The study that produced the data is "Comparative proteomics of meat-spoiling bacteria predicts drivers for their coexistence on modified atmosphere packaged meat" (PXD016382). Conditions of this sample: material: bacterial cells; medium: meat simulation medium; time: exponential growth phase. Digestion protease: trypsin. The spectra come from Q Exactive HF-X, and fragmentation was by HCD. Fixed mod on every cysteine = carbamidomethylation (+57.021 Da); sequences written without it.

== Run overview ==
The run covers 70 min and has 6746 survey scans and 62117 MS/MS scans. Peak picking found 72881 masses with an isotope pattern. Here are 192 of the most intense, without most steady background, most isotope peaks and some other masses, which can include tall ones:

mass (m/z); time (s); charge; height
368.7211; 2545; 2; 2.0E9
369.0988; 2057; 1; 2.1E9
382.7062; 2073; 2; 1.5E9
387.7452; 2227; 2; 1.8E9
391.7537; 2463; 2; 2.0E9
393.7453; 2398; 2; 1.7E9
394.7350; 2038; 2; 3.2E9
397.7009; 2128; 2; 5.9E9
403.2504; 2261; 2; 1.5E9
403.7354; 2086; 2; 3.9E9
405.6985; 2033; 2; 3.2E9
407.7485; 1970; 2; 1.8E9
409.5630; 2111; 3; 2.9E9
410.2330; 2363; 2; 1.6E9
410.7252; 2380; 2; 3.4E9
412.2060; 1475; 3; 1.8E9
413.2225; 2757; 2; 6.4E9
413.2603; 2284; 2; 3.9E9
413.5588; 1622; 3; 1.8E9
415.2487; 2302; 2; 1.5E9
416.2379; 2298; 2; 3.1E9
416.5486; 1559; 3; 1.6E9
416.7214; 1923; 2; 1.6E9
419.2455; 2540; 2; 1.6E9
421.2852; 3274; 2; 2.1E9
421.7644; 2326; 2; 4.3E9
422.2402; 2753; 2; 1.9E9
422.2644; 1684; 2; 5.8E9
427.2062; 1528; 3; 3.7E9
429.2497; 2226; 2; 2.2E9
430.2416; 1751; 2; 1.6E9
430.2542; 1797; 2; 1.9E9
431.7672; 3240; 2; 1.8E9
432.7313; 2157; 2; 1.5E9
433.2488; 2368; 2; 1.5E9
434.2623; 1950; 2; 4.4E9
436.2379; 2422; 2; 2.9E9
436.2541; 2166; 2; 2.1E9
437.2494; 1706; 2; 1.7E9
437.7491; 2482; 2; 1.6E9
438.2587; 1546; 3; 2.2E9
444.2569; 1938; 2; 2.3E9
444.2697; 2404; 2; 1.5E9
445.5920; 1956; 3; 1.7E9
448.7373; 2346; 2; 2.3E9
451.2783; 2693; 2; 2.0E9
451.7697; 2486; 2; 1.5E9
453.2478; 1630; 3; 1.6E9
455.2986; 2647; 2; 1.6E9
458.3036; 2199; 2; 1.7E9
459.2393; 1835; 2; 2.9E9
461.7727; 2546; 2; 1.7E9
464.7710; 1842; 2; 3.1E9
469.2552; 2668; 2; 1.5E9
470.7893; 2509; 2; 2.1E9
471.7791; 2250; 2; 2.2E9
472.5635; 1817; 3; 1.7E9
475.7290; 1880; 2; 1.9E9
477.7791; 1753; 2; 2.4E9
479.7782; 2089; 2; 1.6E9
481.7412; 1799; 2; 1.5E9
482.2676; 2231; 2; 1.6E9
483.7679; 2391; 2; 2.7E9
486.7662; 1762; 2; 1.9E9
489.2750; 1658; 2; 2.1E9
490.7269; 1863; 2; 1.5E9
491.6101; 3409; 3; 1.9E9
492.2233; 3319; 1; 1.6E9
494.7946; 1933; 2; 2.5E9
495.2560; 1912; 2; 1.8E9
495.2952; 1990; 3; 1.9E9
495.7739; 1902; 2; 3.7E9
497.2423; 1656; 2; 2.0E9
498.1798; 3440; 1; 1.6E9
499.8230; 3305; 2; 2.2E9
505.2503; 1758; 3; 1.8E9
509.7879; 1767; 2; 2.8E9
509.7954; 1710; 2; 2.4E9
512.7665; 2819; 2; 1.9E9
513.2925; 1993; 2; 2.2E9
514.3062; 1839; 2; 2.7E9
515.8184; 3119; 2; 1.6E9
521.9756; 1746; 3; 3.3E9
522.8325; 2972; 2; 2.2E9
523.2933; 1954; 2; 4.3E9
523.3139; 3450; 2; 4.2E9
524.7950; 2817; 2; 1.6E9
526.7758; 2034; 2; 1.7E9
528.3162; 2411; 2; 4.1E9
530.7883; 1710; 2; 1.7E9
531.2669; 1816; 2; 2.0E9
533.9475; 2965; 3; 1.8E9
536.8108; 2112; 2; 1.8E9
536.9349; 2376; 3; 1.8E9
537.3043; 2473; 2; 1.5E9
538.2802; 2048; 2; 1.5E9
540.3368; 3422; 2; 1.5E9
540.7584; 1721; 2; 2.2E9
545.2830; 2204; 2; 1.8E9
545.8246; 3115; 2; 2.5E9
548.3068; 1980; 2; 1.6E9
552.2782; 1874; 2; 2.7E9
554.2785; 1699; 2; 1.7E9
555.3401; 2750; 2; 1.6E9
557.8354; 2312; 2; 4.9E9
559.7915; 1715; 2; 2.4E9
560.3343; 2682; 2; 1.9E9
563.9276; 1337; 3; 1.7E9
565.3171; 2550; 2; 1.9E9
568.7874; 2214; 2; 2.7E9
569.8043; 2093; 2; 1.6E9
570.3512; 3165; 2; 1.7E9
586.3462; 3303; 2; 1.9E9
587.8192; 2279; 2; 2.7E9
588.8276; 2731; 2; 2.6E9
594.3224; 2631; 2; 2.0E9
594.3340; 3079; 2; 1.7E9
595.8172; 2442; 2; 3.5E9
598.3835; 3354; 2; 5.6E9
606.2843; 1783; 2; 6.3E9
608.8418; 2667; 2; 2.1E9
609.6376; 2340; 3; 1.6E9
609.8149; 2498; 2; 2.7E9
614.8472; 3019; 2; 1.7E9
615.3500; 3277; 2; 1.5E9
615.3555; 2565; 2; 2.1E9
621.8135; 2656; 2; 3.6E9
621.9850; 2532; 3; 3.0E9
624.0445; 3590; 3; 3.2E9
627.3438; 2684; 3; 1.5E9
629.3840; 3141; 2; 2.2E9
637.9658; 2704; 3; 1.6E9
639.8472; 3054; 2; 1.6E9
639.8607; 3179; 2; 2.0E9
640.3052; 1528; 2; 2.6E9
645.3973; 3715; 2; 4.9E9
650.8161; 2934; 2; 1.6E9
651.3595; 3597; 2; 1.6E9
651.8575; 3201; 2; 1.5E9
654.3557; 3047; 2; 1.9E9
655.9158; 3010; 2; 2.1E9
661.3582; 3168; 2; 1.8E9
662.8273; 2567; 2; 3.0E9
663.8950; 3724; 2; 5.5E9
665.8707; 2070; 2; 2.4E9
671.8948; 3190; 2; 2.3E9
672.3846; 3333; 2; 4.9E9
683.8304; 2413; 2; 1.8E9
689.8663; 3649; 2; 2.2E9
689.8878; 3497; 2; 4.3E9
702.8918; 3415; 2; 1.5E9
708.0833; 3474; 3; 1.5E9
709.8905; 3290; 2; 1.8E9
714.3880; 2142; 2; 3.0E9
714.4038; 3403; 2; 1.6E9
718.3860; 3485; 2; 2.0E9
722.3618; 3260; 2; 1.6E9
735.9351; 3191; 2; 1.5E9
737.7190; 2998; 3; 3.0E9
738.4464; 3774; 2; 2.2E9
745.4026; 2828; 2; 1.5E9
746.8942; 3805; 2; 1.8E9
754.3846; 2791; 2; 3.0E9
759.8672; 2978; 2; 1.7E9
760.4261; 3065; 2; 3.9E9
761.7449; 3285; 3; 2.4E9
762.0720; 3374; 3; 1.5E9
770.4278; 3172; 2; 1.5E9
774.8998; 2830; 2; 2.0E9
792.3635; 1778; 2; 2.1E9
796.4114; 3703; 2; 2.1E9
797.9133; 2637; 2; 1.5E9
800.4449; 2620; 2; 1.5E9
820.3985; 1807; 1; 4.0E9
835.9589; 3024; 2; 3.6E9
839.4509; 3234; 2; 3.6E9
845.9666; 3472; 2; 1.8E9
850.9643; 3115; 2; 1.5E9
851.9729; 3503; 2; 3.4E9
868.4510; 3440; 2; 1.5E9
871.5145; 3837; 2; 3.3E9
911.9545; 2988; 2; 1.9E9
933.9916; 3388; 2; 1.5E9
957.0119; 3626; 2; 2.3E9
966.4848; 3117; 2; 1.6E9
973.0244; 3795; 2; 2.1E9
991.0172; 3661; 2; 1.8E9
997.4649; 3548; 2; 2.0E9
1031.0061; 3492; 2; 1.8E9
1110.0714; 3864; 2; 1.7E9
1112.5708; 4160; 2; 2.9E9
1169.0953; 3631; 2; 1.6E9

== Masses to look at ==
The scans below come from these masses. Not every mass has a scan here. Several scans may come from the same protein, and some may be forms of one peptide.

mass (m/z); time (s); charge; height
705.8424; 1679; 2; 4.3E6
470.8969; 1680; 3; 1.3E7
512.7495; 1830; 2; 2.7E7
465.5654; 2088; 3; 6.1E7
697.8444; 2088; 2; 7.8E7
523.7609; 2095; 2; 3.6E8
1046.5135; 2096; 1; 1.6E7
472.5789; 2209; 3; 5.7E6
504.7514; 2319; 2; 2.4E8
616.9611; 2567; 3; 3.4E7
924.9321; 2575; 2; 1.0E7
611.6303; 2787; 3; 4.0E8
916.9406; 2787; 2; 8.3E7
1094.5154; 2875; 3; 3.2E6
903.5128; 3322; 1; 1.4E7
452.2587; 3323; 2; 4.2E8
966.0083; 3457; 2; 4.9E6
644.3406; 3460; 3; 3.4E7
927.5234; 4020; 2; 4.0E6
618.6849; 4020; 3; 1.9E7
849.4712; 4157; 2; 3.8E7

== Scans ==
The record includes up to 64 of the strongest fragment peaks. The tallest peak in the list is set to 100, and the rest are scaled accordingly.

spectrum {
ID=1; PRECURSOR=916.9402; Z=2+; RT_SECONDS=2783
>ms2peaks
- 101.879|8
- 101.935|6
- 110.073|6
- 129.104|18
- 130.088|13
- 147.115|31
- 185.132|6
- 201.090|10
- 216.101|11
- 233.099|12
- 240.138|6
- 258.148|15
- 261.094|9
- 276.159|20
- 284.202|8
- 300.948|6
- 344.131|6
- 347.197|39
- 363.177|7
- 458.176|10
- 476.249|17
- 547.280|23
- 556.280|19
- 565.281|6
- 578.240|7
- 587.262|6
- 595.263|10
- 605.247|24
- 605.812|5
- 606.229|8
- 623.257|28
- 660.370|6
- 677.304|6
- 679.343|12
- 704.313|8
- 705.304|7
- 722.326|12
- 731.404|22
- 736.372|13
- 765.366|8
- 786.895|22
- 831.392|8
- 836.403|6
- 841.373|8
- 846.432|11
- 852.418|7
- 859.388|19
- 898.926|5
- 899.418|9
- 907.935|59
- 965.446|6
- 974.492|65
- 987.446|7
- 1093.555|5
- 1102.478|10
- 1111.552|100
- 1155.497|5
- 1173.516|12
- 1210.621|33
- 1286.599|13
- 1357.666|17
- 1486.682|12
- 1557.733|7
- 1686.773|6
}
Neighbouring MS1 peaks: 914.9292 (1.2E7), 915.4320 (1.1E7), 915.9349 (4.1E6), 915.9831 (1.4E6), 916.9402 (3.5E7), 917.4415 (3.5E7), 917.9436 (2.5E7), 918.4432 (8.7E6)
What each peak is: 147.115 y1, 276.159 y2, 347.197 y3, 547.280 y5, 660.370 y6, 731.404 y7, 846.432 y8, 974.492 y10, 1111.552 y11, 556.280 y11^2, 1210.621 y12, 605.812 y12^2, 679.343 y13^2, 736.372 y14^2, 786.895 y15^2, 852.418 y16^2, 261.094 b2, 623.257 b5, 722.326 b6, 859.388 b7, 987.446 b9, 1102.478 b10, 1173.516 b11, 587.262 b11^2, 1286.599 b12, 1486.682 b14, 1557.733 b15, 1686.773 b16, 129.104 y1-18, 130.088 y1-17, 258.148 y2-18, 344.131 b3-18, 458.176 b4-18, 605.247 b5-18, 606.229 b5-17, 704.313 b6-18, 705.304 b6-17, 841.373 b7-18, 1155.497 b11-18, 233.099 a2, 595.263 a5, 831.392 a7, 907.935 precursor-18^2, 185.132 int. AL, 201.090 int. AE, 216.101 int. TN, 110.073 imm. H
First choice: EMTNFVHGADALAEAEK (confidence 0.99)
From: Tyrosine--tRNA ligase (tyrS, A0A2R8A3N8)

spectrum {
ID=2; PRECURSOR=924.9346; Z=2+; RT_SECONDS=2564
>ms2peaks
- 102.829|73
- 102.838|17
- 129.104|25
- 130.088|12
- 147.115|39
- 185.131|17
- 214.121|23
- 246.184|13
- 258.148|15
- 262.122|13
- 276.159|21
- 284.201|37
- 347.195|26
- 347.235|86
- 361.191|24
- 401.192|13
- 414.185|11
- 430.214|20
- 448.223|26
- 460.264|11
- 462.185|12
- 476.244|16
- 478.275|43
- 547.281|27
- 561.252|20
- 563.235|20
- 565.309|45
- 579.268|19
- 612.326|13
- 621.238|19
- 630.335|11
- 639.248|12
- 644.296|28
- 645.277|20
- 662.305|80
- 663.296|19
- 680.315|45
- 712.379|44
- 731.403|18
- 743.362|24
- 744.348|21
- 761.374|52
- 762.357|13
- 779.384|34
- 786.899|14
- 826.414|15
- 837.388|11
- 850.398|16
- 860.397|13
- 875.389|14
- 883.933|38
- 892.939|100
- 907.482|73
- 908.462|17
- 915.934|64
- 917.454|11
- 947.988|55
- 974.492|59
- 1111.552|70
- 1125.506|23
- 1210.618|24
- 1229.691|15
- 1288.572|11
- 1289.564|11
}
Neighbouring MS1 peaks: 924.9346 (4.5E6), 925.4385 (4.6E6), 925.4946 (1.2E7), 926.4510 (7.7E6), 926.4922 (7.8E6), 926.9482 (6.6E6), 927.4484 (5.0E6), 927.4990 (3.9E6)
Compared with scan 1, this peptide measures about 15.99 Da heavier. Shared peaks include that scan's y2, y3, y5, y7, y10, y11, y12 and y15^2. Moved by the same mass: scan 1's b5 to 639.248, b7 to 875.389.
What each peak is: 147.115 y1, 276.159 y2, 347.195 y3, 476.244 y4, 547.281 y5, 731.403 y7, 917.454 y9, 974.492 y10, 1111.552 y11, 1210.618 y12, 786.899 y15^2, 639.248 b5, 875.389 b7, 129.104 y1-18, 130.088 y1-17, 258.148 y2-18, 621.238 b5-18, 892.939 precursor-64^2, 915.934 precursor-18^2, 361.191 int. NFV
First choice: EM(+15.99)TNFVHGADALAEAEK (confidence 0.99)
From: Tyrosine--tRNA ligase (tyrS, A0A2R8A3N8)
Likely interfering peptide: IAVIYYSSTGGNTQM(+15.99)AR, 2+, precursor 924.47. Ions: 185.131 b2, 284.201 b3, 850.398 y8, 1125.506 y11, 1288.572 y12

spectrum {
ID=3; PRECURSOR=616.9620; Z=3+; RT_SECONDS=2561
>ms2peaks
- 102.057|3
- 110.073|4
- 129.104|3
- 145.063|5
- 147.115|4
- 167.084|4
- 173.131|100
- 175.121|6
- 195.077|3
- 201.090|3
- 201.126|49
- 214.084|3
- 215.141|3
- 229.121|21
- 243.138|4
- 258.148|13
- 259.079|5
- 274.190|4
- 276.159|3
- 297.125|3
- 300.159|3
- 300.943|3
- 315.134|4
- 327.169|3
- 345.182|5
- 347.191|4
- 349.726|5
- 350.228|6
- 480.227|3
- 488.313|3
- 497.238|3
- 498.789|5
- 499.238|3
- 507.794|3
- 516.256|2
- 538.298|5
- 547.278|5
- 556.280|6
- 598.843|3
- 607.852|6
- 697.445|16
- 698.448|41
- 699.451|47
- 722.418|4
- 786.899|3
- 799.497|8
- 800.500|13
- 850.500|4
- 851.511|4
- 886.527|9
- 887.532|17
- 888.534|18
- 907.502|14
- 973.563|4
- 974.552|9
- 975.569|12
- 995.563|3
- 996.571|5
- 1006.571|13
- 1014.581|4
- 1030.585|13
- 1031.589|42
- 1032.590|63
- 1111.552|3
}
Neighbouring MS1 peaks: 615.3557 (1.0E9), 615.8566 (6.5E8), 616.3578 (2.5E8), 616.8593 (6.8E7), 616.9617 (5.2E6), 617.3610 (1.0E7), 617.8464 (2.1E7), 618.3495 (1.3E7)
Same neutral mass as scan 2, at another charge and at about the same time. The peaks in common include scan 2's y1, y2, y5, y11 and y15^2.
What each peak is: 147.115 y1, 276.159 y2, 547.278 y5, 1111.552 y11, 556.280 y11^2, 786.899 y15^2, 129.104 y1-18, 258.148 y2-18, 259.079 b2-18, 102.057 a1, 110.073 imm. H
First choice: EM(+15.99)TNFVHGADALAEAEK (confidence 0.90)
From: Tyrosine--tRNA ligase (tyrS, A0A2R8A3N8)
Likely interfering peptide: VEVGQAIYVEK, 2+, precursor 617.84. Ions: 229.121 b2, 538.298 y4, 722.418 y6, 907.502 y8, 1006.571 y9

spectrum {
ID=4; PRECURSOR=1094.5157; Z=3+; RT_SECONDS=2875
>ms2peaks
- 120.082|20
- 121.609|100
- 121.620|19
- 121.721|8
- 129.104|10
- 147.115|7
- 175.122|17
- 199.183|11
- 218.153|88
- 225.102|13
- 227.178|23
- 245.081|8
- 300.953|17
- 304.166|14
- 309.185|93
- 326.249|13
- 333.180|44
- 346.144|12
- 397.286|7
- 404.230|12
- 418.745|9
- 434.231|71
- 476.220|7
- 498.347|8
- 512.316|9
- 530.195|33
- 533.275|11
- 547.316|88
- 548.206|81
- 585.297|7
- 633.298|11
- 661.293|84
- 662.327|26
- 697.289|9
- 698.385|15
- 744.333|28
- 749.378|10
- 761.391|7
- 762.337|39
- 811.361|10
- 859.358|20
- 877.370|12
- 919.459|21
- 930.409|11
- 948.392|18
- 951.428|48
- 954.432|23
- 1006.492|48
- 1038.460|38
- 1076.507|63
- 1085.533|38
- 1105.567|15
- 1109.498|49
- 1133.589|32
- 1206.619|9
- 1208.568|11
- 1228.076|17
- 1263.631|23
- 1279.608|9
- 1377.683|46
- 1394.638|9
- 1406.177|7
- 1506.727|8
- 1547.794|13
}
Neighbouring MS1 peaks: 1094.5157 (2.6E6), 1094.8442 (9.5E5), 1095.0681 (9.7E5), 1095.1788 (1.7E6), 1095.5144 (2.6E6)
What each peak is: 175.122 y1, 304.166 y2, 951.428 y8, 476.220 y8^2, 1038.460 y9, 1109.498 y10, 1208.568 y11, 1279.608 y12, 1394.638 y13, 1228.076 y23^2, 245.081 b2, 697.289 b7-17, 120.082 imm. F
First choice: EDINNGAISMNGEKVESVDAVASPSNSFDER (confidence 0.90)
From: Tyrosine--tRNA ligase (tyrS, A0A2R8A3N8)

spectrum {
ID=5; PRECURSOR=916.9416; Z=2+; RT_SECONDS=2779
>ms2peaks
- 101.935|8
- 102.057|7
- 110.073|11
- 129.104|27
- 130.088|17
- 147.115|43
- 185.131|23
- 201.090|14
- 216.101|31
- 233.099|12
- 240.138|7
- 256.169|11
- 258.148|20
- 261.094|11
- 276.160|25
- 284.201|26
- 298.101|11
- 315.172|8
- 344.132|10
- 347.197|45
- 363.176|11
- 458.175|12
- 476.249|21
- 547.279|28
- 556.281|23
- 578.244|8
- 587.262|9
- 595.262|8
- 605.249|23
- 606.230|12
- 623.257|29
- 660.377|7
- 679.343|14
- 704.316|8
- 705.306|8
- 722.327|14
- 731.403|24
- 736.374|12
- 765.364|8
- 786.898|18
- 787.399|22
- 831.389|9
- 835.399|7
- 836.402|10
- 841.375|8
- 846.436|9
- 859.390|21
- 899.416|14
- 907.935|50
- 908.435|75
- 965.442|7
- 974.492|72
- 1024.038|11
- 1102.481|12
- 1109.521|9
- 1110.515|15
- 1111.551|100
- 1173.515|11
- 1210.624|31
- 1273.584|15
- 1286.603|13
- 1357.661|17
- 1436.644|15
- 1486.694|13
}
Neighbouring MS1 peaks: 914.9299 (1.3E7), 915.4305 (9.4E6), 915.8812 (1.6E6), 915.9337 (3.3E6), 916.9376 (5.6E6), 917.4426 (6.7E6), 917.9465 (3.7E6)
The same precursor as scan 1 and at about the same time. Shared peaks include that scan's y7, y8, y10, y11, y11^2, y12, y14^2 and y15^2.
What each peak is: 147.115 y1, 276.160 y2, 347.197 y3, 547.279 y5, 731.403 y7, 846.436 y8, 974.492 y10, 1111.551 y11, 556.281 y11^2, 1210.624 y12, 736.374 y14^2, 786.898 y15^2, 261.094 b2, 623.257 b5, 722.327 b6, 859.390 b7, 1102.481 b10, 1173.515 b11, 587.262 b11^2, 1286.603 b12, 1486.694 b14, 129.104 y1-18, 130.088 y1-17, 258.148 y2-18, 344.132 b3-18, 458.175 b4-18, 605.249 b5-18, 606.230 b5-17, 704.316 b6-18, 705.306 b6-17, 841.375 b7-18, 102.057 a1, 233.099 a2, 595.262 a5, 831.389 a7, 907.935 precursor-18^2, 908.435 precursor-17^2, 185.131 int. AL, 201.090 int. AE, 216.101 int. TN, 256.169 int. ALA, 110.073 imm. H, 787.399 y15^2 iso1
First choice: EMTNFVHGADALAEAEK (confidence 0.99)
From: Tyrosine--tRNA ligase (tyrS, A0A2R8A3N8)

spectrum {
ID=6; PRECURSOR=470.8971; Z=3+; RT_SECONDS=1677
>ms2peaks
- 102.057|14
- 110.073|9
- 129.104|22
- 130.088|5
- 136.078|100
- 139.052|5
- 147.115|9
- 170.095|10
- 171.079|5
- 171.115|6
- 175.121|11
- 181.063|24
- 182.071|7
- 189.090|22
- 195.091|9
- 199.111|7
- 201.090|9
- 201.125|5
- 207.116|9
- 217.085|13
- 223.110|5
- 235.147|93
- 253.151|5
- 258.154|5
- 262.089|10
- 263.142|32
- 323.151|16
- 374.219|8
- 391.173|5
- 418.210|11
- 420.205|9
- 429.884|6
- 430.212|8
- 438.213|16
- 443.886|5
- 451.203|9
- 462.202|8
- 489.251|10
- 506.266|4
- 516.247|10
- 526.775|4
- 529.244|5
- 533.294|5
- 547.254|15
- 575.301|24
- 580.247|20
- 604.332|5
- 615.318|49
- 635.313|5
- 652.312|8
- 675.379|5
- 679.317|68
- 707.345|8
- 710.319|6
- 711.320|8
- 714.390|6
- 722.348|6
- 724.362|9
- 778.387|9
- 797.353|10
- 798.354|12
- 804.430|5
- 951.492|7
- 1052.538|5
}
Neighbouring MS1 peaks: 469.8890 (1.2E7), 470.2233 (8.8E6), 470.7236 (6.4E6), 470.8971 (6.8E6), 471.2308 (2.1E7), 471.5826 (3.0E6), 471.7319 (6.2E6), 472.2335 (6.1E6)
What each peak is: 147.115 y1, 533.294 y4, 604.332 y5, 675.379 y6, 804.430 y7, 951.492 y8, 1052.538 y9, 526.775 y9^2, 575.301 y10^2, 262.089 b2, 129.104 y1-18, 130.088 y1-17, 102.057 imm. E
First choice: NM(+15.99)PTFEAAKEEK (confidence 0.90)
From: Tyrosine--tRNA ligase (tyrS, A0A2R8A3N8)

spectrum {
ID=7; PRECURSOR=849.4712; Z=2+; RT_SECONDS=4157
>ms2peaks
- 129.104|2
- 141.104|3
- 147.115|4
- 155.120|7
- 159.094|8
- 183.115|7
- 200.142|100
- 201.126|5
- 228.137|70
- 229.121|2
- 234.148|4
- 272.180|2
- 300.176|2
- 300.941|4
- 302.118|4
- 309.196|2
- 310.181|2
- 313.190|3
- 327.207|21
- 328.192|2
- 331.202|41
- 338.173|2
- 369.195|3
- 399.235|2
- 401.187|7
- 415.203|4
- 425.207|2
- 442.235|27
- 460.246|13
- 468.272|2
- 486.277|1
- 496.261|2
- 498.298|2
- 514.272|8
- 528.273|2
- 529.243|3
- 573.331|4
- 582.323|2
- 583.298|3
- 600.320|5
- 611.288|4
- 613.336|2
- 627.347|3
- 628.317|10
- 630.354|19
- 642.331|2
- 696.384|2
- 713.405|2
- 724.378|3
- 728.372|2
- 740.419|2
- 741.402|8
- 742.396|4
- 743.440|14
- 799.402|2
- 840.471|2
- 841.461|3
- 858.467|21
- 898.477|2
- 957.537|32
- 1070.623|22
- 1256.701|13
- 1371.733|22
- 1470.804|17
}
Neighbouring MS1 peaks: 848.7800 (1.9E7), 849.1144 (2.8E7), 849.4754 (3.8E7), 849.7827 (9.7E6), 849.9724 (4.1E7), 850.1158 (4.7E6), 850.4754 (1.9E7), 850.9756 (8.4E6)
What each peak is: 147.115 y1, 234.148 y2, 331.202 y3, 460.246 y4, 573.331 y5, 630.354 y6, 743.440 y7, 858.467 y8, 957.537 y9, 1070.623 y10, 1256.701 y11, 1371.733 y12, 1470.804 y13, 228.137 b2, 327.207 b3, 442.235 b4, 628.317 b5, 741.402 b6, 840.471 b7, 129.104 y1-18, 313.190 y3-18, 309.196 b3-18, 310.181 b3-17, 425.207 b4-17, 611.288 b5-17, 724.378 b6-17, 200.142 a2, 600.320 a5, 713.405 a6, 201.126 int. DL-28, 229.121 int. DL, 272.180 int. WL-28, 300.176 int. WL, 302.118 int. DW, 328.192 int. IVD, 401.187 int. VDW, 415.203 int. DWL, 514.272 int. IVDW, 159.094 imm. W
First choice: NIVDWLVDLGIEPSK (confidence 0.99)
From: Tyrosine--tRNA ligase (tyrS, A0A2R8A3N8)

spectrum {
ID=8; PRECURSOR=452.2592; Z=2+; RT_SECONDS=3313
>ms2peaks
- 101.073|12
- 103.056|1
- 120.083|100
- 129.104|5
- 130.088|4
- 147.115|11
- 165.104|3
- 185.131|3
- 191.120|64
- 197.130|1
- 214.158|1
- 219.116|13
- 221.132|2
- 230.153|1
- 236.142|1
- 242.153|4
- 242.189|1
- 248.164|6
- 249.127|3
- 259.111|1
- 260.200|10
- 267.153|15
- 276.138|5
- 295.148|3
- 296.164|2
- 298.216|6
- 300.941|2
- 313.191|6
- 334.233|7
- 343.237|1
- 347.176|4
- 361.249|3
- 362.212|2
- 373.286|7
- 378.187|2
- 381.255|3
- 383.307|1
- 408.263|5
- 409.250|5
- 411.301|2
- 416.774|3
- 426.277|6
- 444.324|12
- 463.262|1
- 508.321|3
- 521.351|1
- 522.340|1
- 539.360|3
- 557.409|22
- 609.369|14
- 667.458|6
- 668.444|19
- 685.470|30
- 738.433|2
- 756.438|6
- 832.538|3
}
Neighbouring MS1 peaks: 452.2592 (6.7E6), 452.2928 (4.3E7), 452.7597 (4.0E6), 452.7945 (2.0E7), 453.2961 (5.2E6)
What each peak is: 147.115 y1, 248.164 y2, 361.249 y3, 508.321 y4, 609.369 y5, 756.438 y6, 295.148 b2, 129.104 y1-18, 130.088 y1-17, 230.153 y2-18, 343.237 y3-18, 738.433 y6-18, 378.187 b3-18, 267.153 a2, 362.212 int. TFL, 463.262 int. TFLT, 120.083 imm. F
First choice: FFTFLTK (confidence 0.99)
From: Tyrosine--tRNA ligase (tyrS, A0A2R8A3N8)
Likely interfering peptide: AFQLALLK, 2+, precursor 452.29. Ions: 219.116 b2, 260.200 y2, 347.176 b3, 373.286 y3, 444.324 y4, 557.409 y5, 685.470 y6, 832.538 y7

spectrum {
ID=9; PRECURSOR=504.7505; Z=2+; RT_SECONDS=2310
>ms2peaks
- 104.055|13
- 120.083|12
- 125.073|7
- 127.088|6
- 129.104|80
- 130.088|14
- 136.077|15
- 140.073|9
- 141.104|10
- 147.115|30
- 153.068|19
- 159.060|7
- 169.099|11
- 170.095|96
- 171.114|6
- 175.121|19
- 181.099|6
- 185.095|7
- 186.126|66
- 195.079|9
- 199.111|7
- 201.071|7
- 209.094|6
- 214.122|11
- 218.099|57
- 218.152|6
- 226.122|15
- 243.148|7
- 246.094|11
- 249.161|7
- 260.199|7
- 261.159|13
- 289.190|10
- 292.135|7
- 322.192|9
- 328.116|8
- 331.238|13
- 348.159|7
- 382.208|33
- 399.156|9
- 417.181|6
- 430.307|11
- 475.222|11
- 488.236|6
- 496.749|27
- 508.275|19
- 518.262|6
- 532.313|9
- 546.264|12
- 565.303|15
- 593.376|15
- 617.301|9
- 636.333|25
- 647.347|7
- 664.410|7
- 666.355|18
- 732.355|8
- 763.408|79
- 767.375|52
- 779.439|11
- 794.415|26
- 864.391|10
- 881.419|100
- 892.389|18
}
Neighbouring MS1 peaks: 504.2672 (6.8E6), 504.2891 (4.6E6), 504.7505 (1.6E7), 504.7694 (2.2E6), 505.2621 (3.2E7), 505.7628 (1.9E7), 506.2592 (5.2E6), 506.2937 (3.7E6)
What each peak is: 147.115 y1, 218.152 y2, 289.190 y3, 565.303 y5, 666.355 y6, 763.408 y7, 382.208 y7^2, 246.094 b2, 129.104 y1-18, 130.088 y1-17, 218.099 a2, 348.159 int. FEA, 475.222 int. PTFE, 546.264 int. PTFEA, 617.301 int. PTFEAA, 104.055 imm. M, 120.083 imm. F
First choice: NMPTFEAAK (confidence 0.99)
From: Tyrosine--tRNA ligase (tyrS, A0A2R8A3N8)
Likely interfering peptide: KNMQWFR, 2+, precursor 505.26. Ions: 175.121 y1, 243.148 b2, 322.192 y2, 508.275 y3, 636.333 y4, 767.375 y5, 881.419 y6

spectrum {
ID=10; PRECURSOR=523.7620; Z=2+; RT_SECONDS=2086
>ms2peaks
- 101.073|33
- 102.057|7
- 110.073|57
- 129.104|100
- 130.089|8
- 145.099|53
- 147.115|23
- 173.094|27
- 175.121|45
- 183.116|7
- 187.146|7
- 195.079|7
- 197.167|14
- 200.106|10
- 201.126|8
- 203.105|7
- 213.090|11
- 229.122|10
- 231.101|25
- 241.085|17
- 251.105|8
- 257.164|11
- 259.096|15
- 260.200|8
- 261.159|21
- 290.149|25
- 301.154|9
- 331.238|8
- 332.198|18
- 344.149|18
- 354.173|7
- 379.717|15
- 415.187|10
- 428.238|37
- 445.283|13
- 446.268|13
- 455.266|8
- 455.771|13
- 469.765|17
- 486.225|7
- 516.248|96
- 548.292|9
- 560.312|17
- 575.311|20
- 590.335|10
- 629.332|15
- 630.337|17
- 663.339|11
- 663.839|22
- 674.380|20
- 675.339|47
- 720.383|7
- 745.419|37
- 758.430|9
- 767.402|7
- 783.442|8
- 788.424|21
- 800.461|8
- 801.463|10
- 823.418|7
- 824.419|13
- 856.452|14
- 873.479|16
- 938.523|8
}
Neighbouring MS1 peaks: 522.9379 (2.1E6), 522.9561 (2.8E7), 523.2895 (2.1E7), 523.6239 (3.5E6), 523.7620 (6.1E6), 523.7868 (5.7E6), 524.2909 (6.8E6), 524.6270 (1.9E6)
What each peak is: 147.115 y1, 261.159 y2, 332.198 y3, 445.283 y4, 560.312 y5, 675.339 y6, 788.424 y7, 259.096 b2, 129.104 y1-18, 130.089 y1-17, 241.085 b2-18, 354.173 b3-18, 102.057 a1, 231.101 a2
First choice: EEIDDLANK (confidence 0.99)
From: Tyrosine--tRNA ligase (tyrS, A0A2R8A3N8)
Likely interfering peptide: KITETGLGHIPEDR, 3+, precursor 522.62. Ions: 175.121 y1, 290.149 y2, 516.248 y4, 629.332 y5, 800.461 b8, 823.418 y7

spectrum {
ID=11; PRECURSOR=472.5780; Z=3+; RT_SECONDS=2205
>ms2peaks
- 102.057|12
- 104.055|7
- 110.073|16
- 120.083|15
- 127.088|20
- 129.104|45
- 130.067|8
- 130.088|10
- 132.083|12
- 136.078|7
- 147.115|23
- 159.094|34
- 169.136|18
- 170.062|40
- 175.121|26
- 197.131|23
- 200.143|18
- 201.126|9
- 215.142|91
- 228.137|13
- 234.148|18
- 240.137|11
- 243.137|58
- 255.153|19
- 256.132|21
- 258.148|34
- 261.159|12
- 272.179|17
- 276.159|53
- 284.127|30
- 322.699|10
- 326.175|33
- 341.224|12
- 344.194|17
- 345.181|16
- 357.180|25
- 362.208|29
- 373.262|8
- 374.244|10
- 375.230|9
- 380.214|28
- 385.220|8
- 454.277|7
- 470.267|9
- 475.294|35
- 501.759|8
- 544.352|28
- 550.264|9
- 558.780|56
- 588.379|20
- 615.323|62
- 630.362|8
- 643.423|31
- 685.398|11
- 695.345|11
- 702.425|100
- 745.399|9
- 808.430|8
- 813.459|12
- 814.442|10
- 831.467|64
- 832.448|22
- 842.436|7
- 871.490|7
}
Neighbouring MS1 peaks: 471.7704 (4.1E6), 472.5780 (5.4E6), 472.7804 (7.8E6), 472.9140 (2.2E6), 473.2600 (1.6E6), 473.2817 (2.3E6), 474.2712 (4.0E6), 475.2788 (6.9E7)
What each peak is: 175.121 y1, 373.262 y3, 322.699 y5^2, 380.214 y6^2, 501.759 y8^2, 558.780 y9^2, 615.323 y10^2, 550.264 y9-17^2, 272.179 a2, 159.094 imm. W
First choice: WLNQDDRDVVR (confidence 0.99)
From: Tyrosine--tRNA ligase (tyrS, A0A2R8A3N8)

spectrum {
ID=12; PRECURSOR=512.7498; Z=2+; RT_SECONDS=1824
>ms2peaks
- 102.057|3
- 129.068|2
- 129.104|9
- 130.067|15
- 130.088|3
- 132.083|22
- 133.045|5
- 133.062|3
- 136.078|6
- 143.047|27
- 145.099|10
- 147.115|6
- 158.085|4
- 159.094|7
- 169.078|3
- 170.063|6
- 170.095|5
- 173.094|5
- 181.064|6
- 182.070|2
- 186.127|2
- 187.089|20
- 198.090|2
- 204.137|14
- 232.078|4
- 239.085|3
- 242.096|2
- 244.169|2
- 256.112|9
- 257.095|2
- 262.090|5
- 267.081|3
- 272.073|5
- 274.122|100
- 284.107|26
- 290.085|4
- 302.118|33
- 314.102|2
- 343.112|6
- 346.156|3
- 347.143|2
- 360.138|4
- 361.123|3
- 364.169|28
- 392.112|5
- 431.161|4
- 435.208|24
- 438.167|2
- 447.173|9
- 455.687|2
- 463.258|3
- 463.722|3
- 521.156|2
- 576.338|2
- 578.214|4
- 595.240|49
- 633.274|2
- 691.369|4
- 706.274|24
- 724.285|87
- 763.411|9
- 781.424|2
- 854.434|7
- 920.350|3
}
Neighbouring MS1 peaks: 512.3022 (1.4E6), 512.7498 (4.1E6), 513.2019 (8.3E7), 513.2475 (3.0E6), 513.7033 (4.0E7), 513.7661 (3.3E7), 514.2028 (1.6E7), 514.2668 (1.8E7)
Compared with scan 9, the neutral mass is about 16.00 Da heavier. The peaks in common include that scan's y1 and y7. Moved by the same mass: that scan's b2 to 262.090.
What each peak is: 147.115 y1, 763.411 y7, 262.090 b2, 130.088 y1-17
First choice: NM(+15.99)PTFEAAK (confidence 0.80)
From: Tyrosine--tRNA ligase (tyrS, A0A2R8A3N8), if the peptide is right

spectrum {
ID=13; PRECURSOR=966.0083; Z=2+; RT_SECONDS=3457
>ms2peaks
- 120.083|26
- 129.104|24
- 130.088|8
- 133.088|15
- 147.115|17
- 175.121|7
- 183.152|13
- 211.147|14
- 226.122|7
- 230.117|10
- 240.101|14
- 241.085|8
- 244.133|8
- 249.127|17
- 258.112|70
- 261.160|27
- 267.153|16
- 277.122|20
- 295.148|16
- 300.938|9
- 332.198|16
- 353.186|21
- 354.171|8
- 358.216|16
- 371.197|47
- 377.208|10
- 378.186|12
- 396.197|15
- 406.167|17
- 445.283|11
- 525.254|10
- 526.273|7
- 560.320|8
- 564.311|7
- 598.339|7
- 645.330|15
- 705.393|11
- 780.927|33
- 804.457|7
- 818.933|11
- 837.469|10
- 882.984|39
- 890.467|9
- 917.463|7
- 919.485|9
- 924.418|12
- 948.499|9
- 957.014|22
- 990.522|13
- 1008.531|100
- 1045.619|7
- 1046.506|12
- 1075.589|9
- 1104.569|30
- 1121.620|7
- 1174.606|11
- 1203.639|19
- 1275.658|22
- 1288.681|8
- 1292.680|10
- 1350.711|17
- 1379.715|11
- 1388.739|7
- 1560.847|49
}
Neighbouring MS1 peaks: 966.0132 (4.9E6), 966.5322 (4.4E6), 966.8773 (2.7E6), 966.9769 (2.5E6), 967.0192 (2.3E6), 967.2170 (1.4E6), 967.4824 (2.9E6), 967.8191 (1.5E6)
Against scan 10, the neutral mass is about 884.49 Da heavier. Shared peaks include scan 10's y1, y2, y3, y4 and y5.
What each peak is: 147.115 y1, 261.160 y2, 332.198 y3, 445.283 y4, 560.320 y5, 917.463 y8, 1046.506 y9, 1174.606 y10, 1275.658 y11, 1388.739 y12, 818.933 y14^2, 295.148 b2, 396.197 b3, 129.104 y1-18, 130.088 y1-17, 244.133 y2-17, 378.186 b3-18, 525.254 b4-18, 267.153 a2, 957.014 precursor-18^2, 120.083 imm. F
First choice: FFTFLTKEEIDDLANK (confidence 0.99)
From: Tyrosine--tRNA ligase (tyrS, A0A2R8A3N8)
Likely interfering peptide: QEIPLFVNADVTNITEK, 2+, precursor 966.02. Ions: 258.112 b2, 371.197 b3, 377.208 y3, 804.457 y7, 919.485 y8, 990.522 y9, 1104.569 y10, 1203.639 y11, 1350.711 y12, 1560.847 y14

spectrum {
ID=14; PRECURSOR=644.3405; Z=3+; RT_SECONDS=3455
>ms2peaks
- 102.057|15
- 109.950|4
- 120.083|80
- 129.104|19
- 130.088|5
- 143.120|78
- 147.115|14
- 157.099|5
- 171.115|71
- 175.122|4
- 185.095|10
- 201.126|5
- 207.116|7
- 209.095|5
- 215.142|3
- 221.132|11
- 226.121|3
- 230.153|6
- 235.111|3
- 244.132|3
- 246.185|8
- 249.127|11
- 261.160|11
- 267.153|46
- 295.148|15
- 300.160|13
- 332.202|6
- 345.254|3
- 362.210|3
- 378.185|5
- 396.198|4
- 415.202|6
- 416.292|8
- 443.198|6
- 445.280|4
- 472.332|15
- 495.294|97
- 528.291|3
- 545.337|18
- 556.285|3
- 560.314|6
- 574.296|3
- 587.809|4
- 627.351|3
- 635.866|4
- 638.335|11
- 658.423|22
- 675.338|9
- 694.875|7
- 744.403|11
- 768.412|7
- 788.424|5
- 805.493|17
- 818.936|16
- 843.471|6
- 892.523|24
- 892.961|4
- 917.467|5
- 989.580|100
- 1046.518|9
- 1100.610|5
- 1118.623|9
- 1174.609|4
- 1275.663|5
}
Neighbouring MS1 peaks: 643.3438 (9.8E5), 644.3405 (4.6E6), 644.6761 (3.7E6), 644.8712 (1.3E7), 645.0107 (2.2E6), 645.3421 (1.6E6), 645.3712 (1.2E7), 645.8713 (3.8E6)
The same neutral mass as scan 13, at another charge and at about the same time. The peaks in common include scan 13's y3, y4, y5, y8, y9, y10, y11 and y14^2.
What each peak is: 147.115 y1, 261.160 y2, 332.202 y3, 445.280 y4, 560.314 y5, 675.338 y6, 788.424 y7, 917.467 y8, 1046.518 y9, 1174.609 y10, 587.809 y10^2, 1275.663 y11, 638.335 y11^2, 694.875 y12^2, 768.412 y13^2, 818.936 y14^2, 295.148 b2, 396.198 b3, 892.961 b15^2, 129.104 y1-18, 130.088 y1-17, 244.132 y2-17, 378.185 b3-18, 267.153 a2, 362.210 int. TFL, 102.057 imm. E, 120.083 imm. F
First choice: FFTFLTKEEIDDLANK (confidence 0.99)
From: Tyrosine--tRNA ligase (tyrS, A0A2R8A3N8)
Likely interfering peptide: GLEPSFIEAVVK, 2+, precursor 644.87. Ions: 171.115 b2, 246.185 y2, 300.160 b3, 345.254 y3, 416.292 y4, 545.337 y5, 658.423 y6, 744.403 b7, 805.493 y7, 892.523 y8, 989.580 y9, 1118.623 y10

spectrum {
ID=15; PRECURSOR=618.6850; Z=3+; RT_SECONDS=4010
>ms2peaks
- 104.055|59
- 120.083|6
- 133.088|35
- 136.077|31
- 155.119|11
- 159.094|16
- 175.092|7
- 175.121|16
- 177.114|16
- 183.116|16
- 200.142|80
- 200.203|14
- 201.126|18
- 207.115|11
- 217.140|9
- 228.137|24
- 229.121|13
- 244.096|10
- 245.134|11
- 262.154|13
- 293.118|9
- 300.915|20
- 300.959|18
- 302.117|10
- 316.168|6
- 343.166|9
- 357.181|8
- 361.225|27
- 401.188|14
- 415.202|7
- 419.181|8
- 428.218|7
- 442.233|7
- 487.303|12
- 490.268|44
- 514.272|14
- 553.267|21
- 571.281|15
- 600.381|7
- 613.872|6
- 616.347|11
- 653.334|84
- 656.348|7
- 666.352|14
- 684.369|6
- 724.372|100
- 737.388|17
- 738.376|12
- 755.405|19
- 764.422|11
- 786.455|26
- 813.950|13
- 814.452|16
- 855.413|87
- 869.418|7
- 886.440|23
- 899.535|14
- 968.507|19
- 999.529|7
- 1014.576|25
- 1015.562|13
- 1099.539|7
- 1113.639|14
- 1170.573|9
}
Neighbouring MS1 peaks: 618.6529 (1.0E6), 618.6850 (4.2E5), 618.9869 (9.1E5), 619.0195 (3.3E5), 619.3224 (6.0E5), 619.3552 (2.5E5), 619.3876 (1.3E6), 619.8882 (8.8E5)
Against scan 7, this peptide measures about 156.11 Da heavier. The peaks in common include that scan's b2 and b4. Shifted by that mass: scan 7's y3 to 487.303 (y4 here), y4 to 616.347 (y5 here), y6 to 786.455 (y7 here), y7 to 899.535 (y8 here), y8 to 1014.576 (y9 here).
What each peak is: 175.121 y1, 487.303 y4, 616.347 y5, 786.455 y7, 899.535 y8, 1014.576 y9, 1113.639 y10, 613.872 y11^2, 764.422 y13^2, 813.950 y14^2, 228.137 b2, 442.233 b4, 755.405 y13-18^2, 724.372 b6-17, 200.142 a2, 401.188 int. VDW, 415.202 int. DWL, 514.272 int. IVDW, 159.094 imm. W, 814.452 y14^2 iso1
First choice: NIVDWLVDLGIEPSKR (confidence 0.99)
From: Tyrosine--tRNA ligase (tyrS, A0A2R8A3N8)
Likely interfering peptide: EVVNEIAMLMAYEVSR, 3+, precursor 618.65. Ions: 229.121 b2, 262.154 y2, 361.225 y3, 490.268 y4, 571.281 b5, 653.334 y5, 855.413 y7, 886.440 b8, 999.529 b9, 1099.539 y9, 1170.573 y10

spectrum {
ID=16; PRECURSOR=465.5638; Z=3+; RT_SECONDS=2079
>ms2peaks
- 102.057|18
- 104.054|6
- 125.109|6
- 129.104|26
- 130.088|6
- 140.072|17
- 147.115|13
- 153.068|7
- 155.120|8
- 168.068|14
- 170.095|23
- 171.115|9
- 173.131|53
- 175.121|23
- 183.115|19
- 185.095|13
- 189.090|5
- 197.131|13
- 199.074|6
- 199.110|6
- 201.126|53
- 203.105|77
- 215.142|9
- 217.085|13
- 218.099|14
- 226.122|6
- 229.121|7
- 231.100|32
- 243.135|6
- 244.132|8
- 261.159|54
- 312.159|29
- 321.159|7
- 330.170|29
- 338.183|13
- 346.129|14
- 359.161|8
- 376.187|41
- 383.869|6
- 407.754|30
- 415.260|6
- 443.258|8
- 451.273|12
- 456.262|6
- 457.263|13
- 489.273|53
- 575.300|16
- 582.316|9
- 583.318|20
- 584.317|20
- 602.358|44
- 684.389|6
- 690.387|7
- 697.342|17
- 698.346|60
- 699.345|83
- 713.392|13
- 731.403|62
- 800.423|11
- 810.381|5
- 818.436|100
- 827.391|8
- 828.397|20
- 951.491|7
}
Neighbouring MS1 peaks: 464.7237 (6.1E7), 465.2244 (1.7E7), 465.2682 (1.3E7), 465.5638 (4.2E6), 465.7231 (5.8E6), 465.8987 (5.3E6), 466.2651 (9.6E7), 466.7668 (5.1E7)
Against scan 6, the neutral mass is about 16.00 Da lighter. The peaks in common include scan 6's y1, y8 and y10^2.
What each peak is: 147.115 y1, 203.105 y3^2, 951.491 y8, 575.300 y10^2, 383.869 y10^3, 129.104 y1-18, 130.088 y1-17, 218.099 a2, 102.057 imm. E, 104.054 imm. M
First choice: NMPTFEAAKEEK (confidence 0.90)
From: Tyrosine--tRNA ligase (tyrS, A0A2R8A3N8)
Likely interfering peptide: LSEIIDNK, 2+, precursor 466.27. Ions: 201.126 b2, 261.159 y2, 330.170 b3, 376.187 y3, 443.258 b4, 489.273 y4, 602.358 y5, 731.403 y6, 818.436 y7

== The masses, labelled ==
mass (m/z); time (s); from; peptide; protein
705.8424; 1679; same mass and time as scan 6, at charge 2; NM(+15.99)PTFEAAKEEK; tyrS
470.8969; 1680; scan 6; NM(+15.99)PTFEAAKEEK; tyrS
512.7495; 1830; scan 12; NM(+15.99)PTFEAAK (uncertain); tyrS, if the peptide is right
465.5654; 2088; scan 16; NMPTFEAAKEEK; tyrS
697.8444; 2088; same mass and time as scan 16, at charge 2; NMPTFEAAKEEK; tyrS
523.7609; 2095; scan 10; EEIDDLANK; tyrS
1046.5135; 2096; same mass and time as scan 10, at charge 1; EEIDDLANK; tyrS
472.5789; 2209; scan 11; WLNQDDRDVVR; tyrS
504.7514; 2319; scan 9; NMPTFEAAK; tyrS
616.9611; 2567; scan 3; EM(+15.99)TNFVHGADALAEAEK; tyrS
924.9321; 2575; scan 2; EM(+15.99)TNFVHGADALAEAEK; tyrS
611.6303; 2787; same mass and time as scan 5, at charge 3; EMTNFVHGADALAEAEK; tyrS
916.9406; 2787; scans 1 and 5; EMTNFVHGADALAEAEK; tyrS
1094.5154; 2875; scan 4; EDINNGAISMNGEKVESVDAVASPSNSFDER; tyrS
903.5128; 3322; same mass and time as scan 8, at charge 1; FFTFLTK; tyrS
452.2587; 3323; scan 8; FFTFLTK; tyrS
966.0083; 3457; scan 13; FFTFLTKEEIDDLANK; tyrS
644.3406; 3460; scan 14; FFTFLTKEEIDDLANK; tyrS
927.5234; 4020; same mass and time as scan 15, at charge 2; NIVDWLVDLGIEPSKR; tyrS
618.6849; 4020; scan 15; NIVDWLVDLGIEPSKR; tyrS
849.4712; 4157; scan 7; NIVDWLVDLGIEPSK; tyrS

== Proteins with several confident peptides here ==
- Scans 1, 2, 3, 4, 5, 6, 7, 8, 9, 10, 11, 13, 14, 15 and 16: 10 peptides of Tyrosine--tRNA ligase (tyrS, A0A2R8A3N8). These scans cover residues 255-265, 269-284, 301-317, 341-368 and 372-402 of its 419 residues. Scan 12 may belong here too.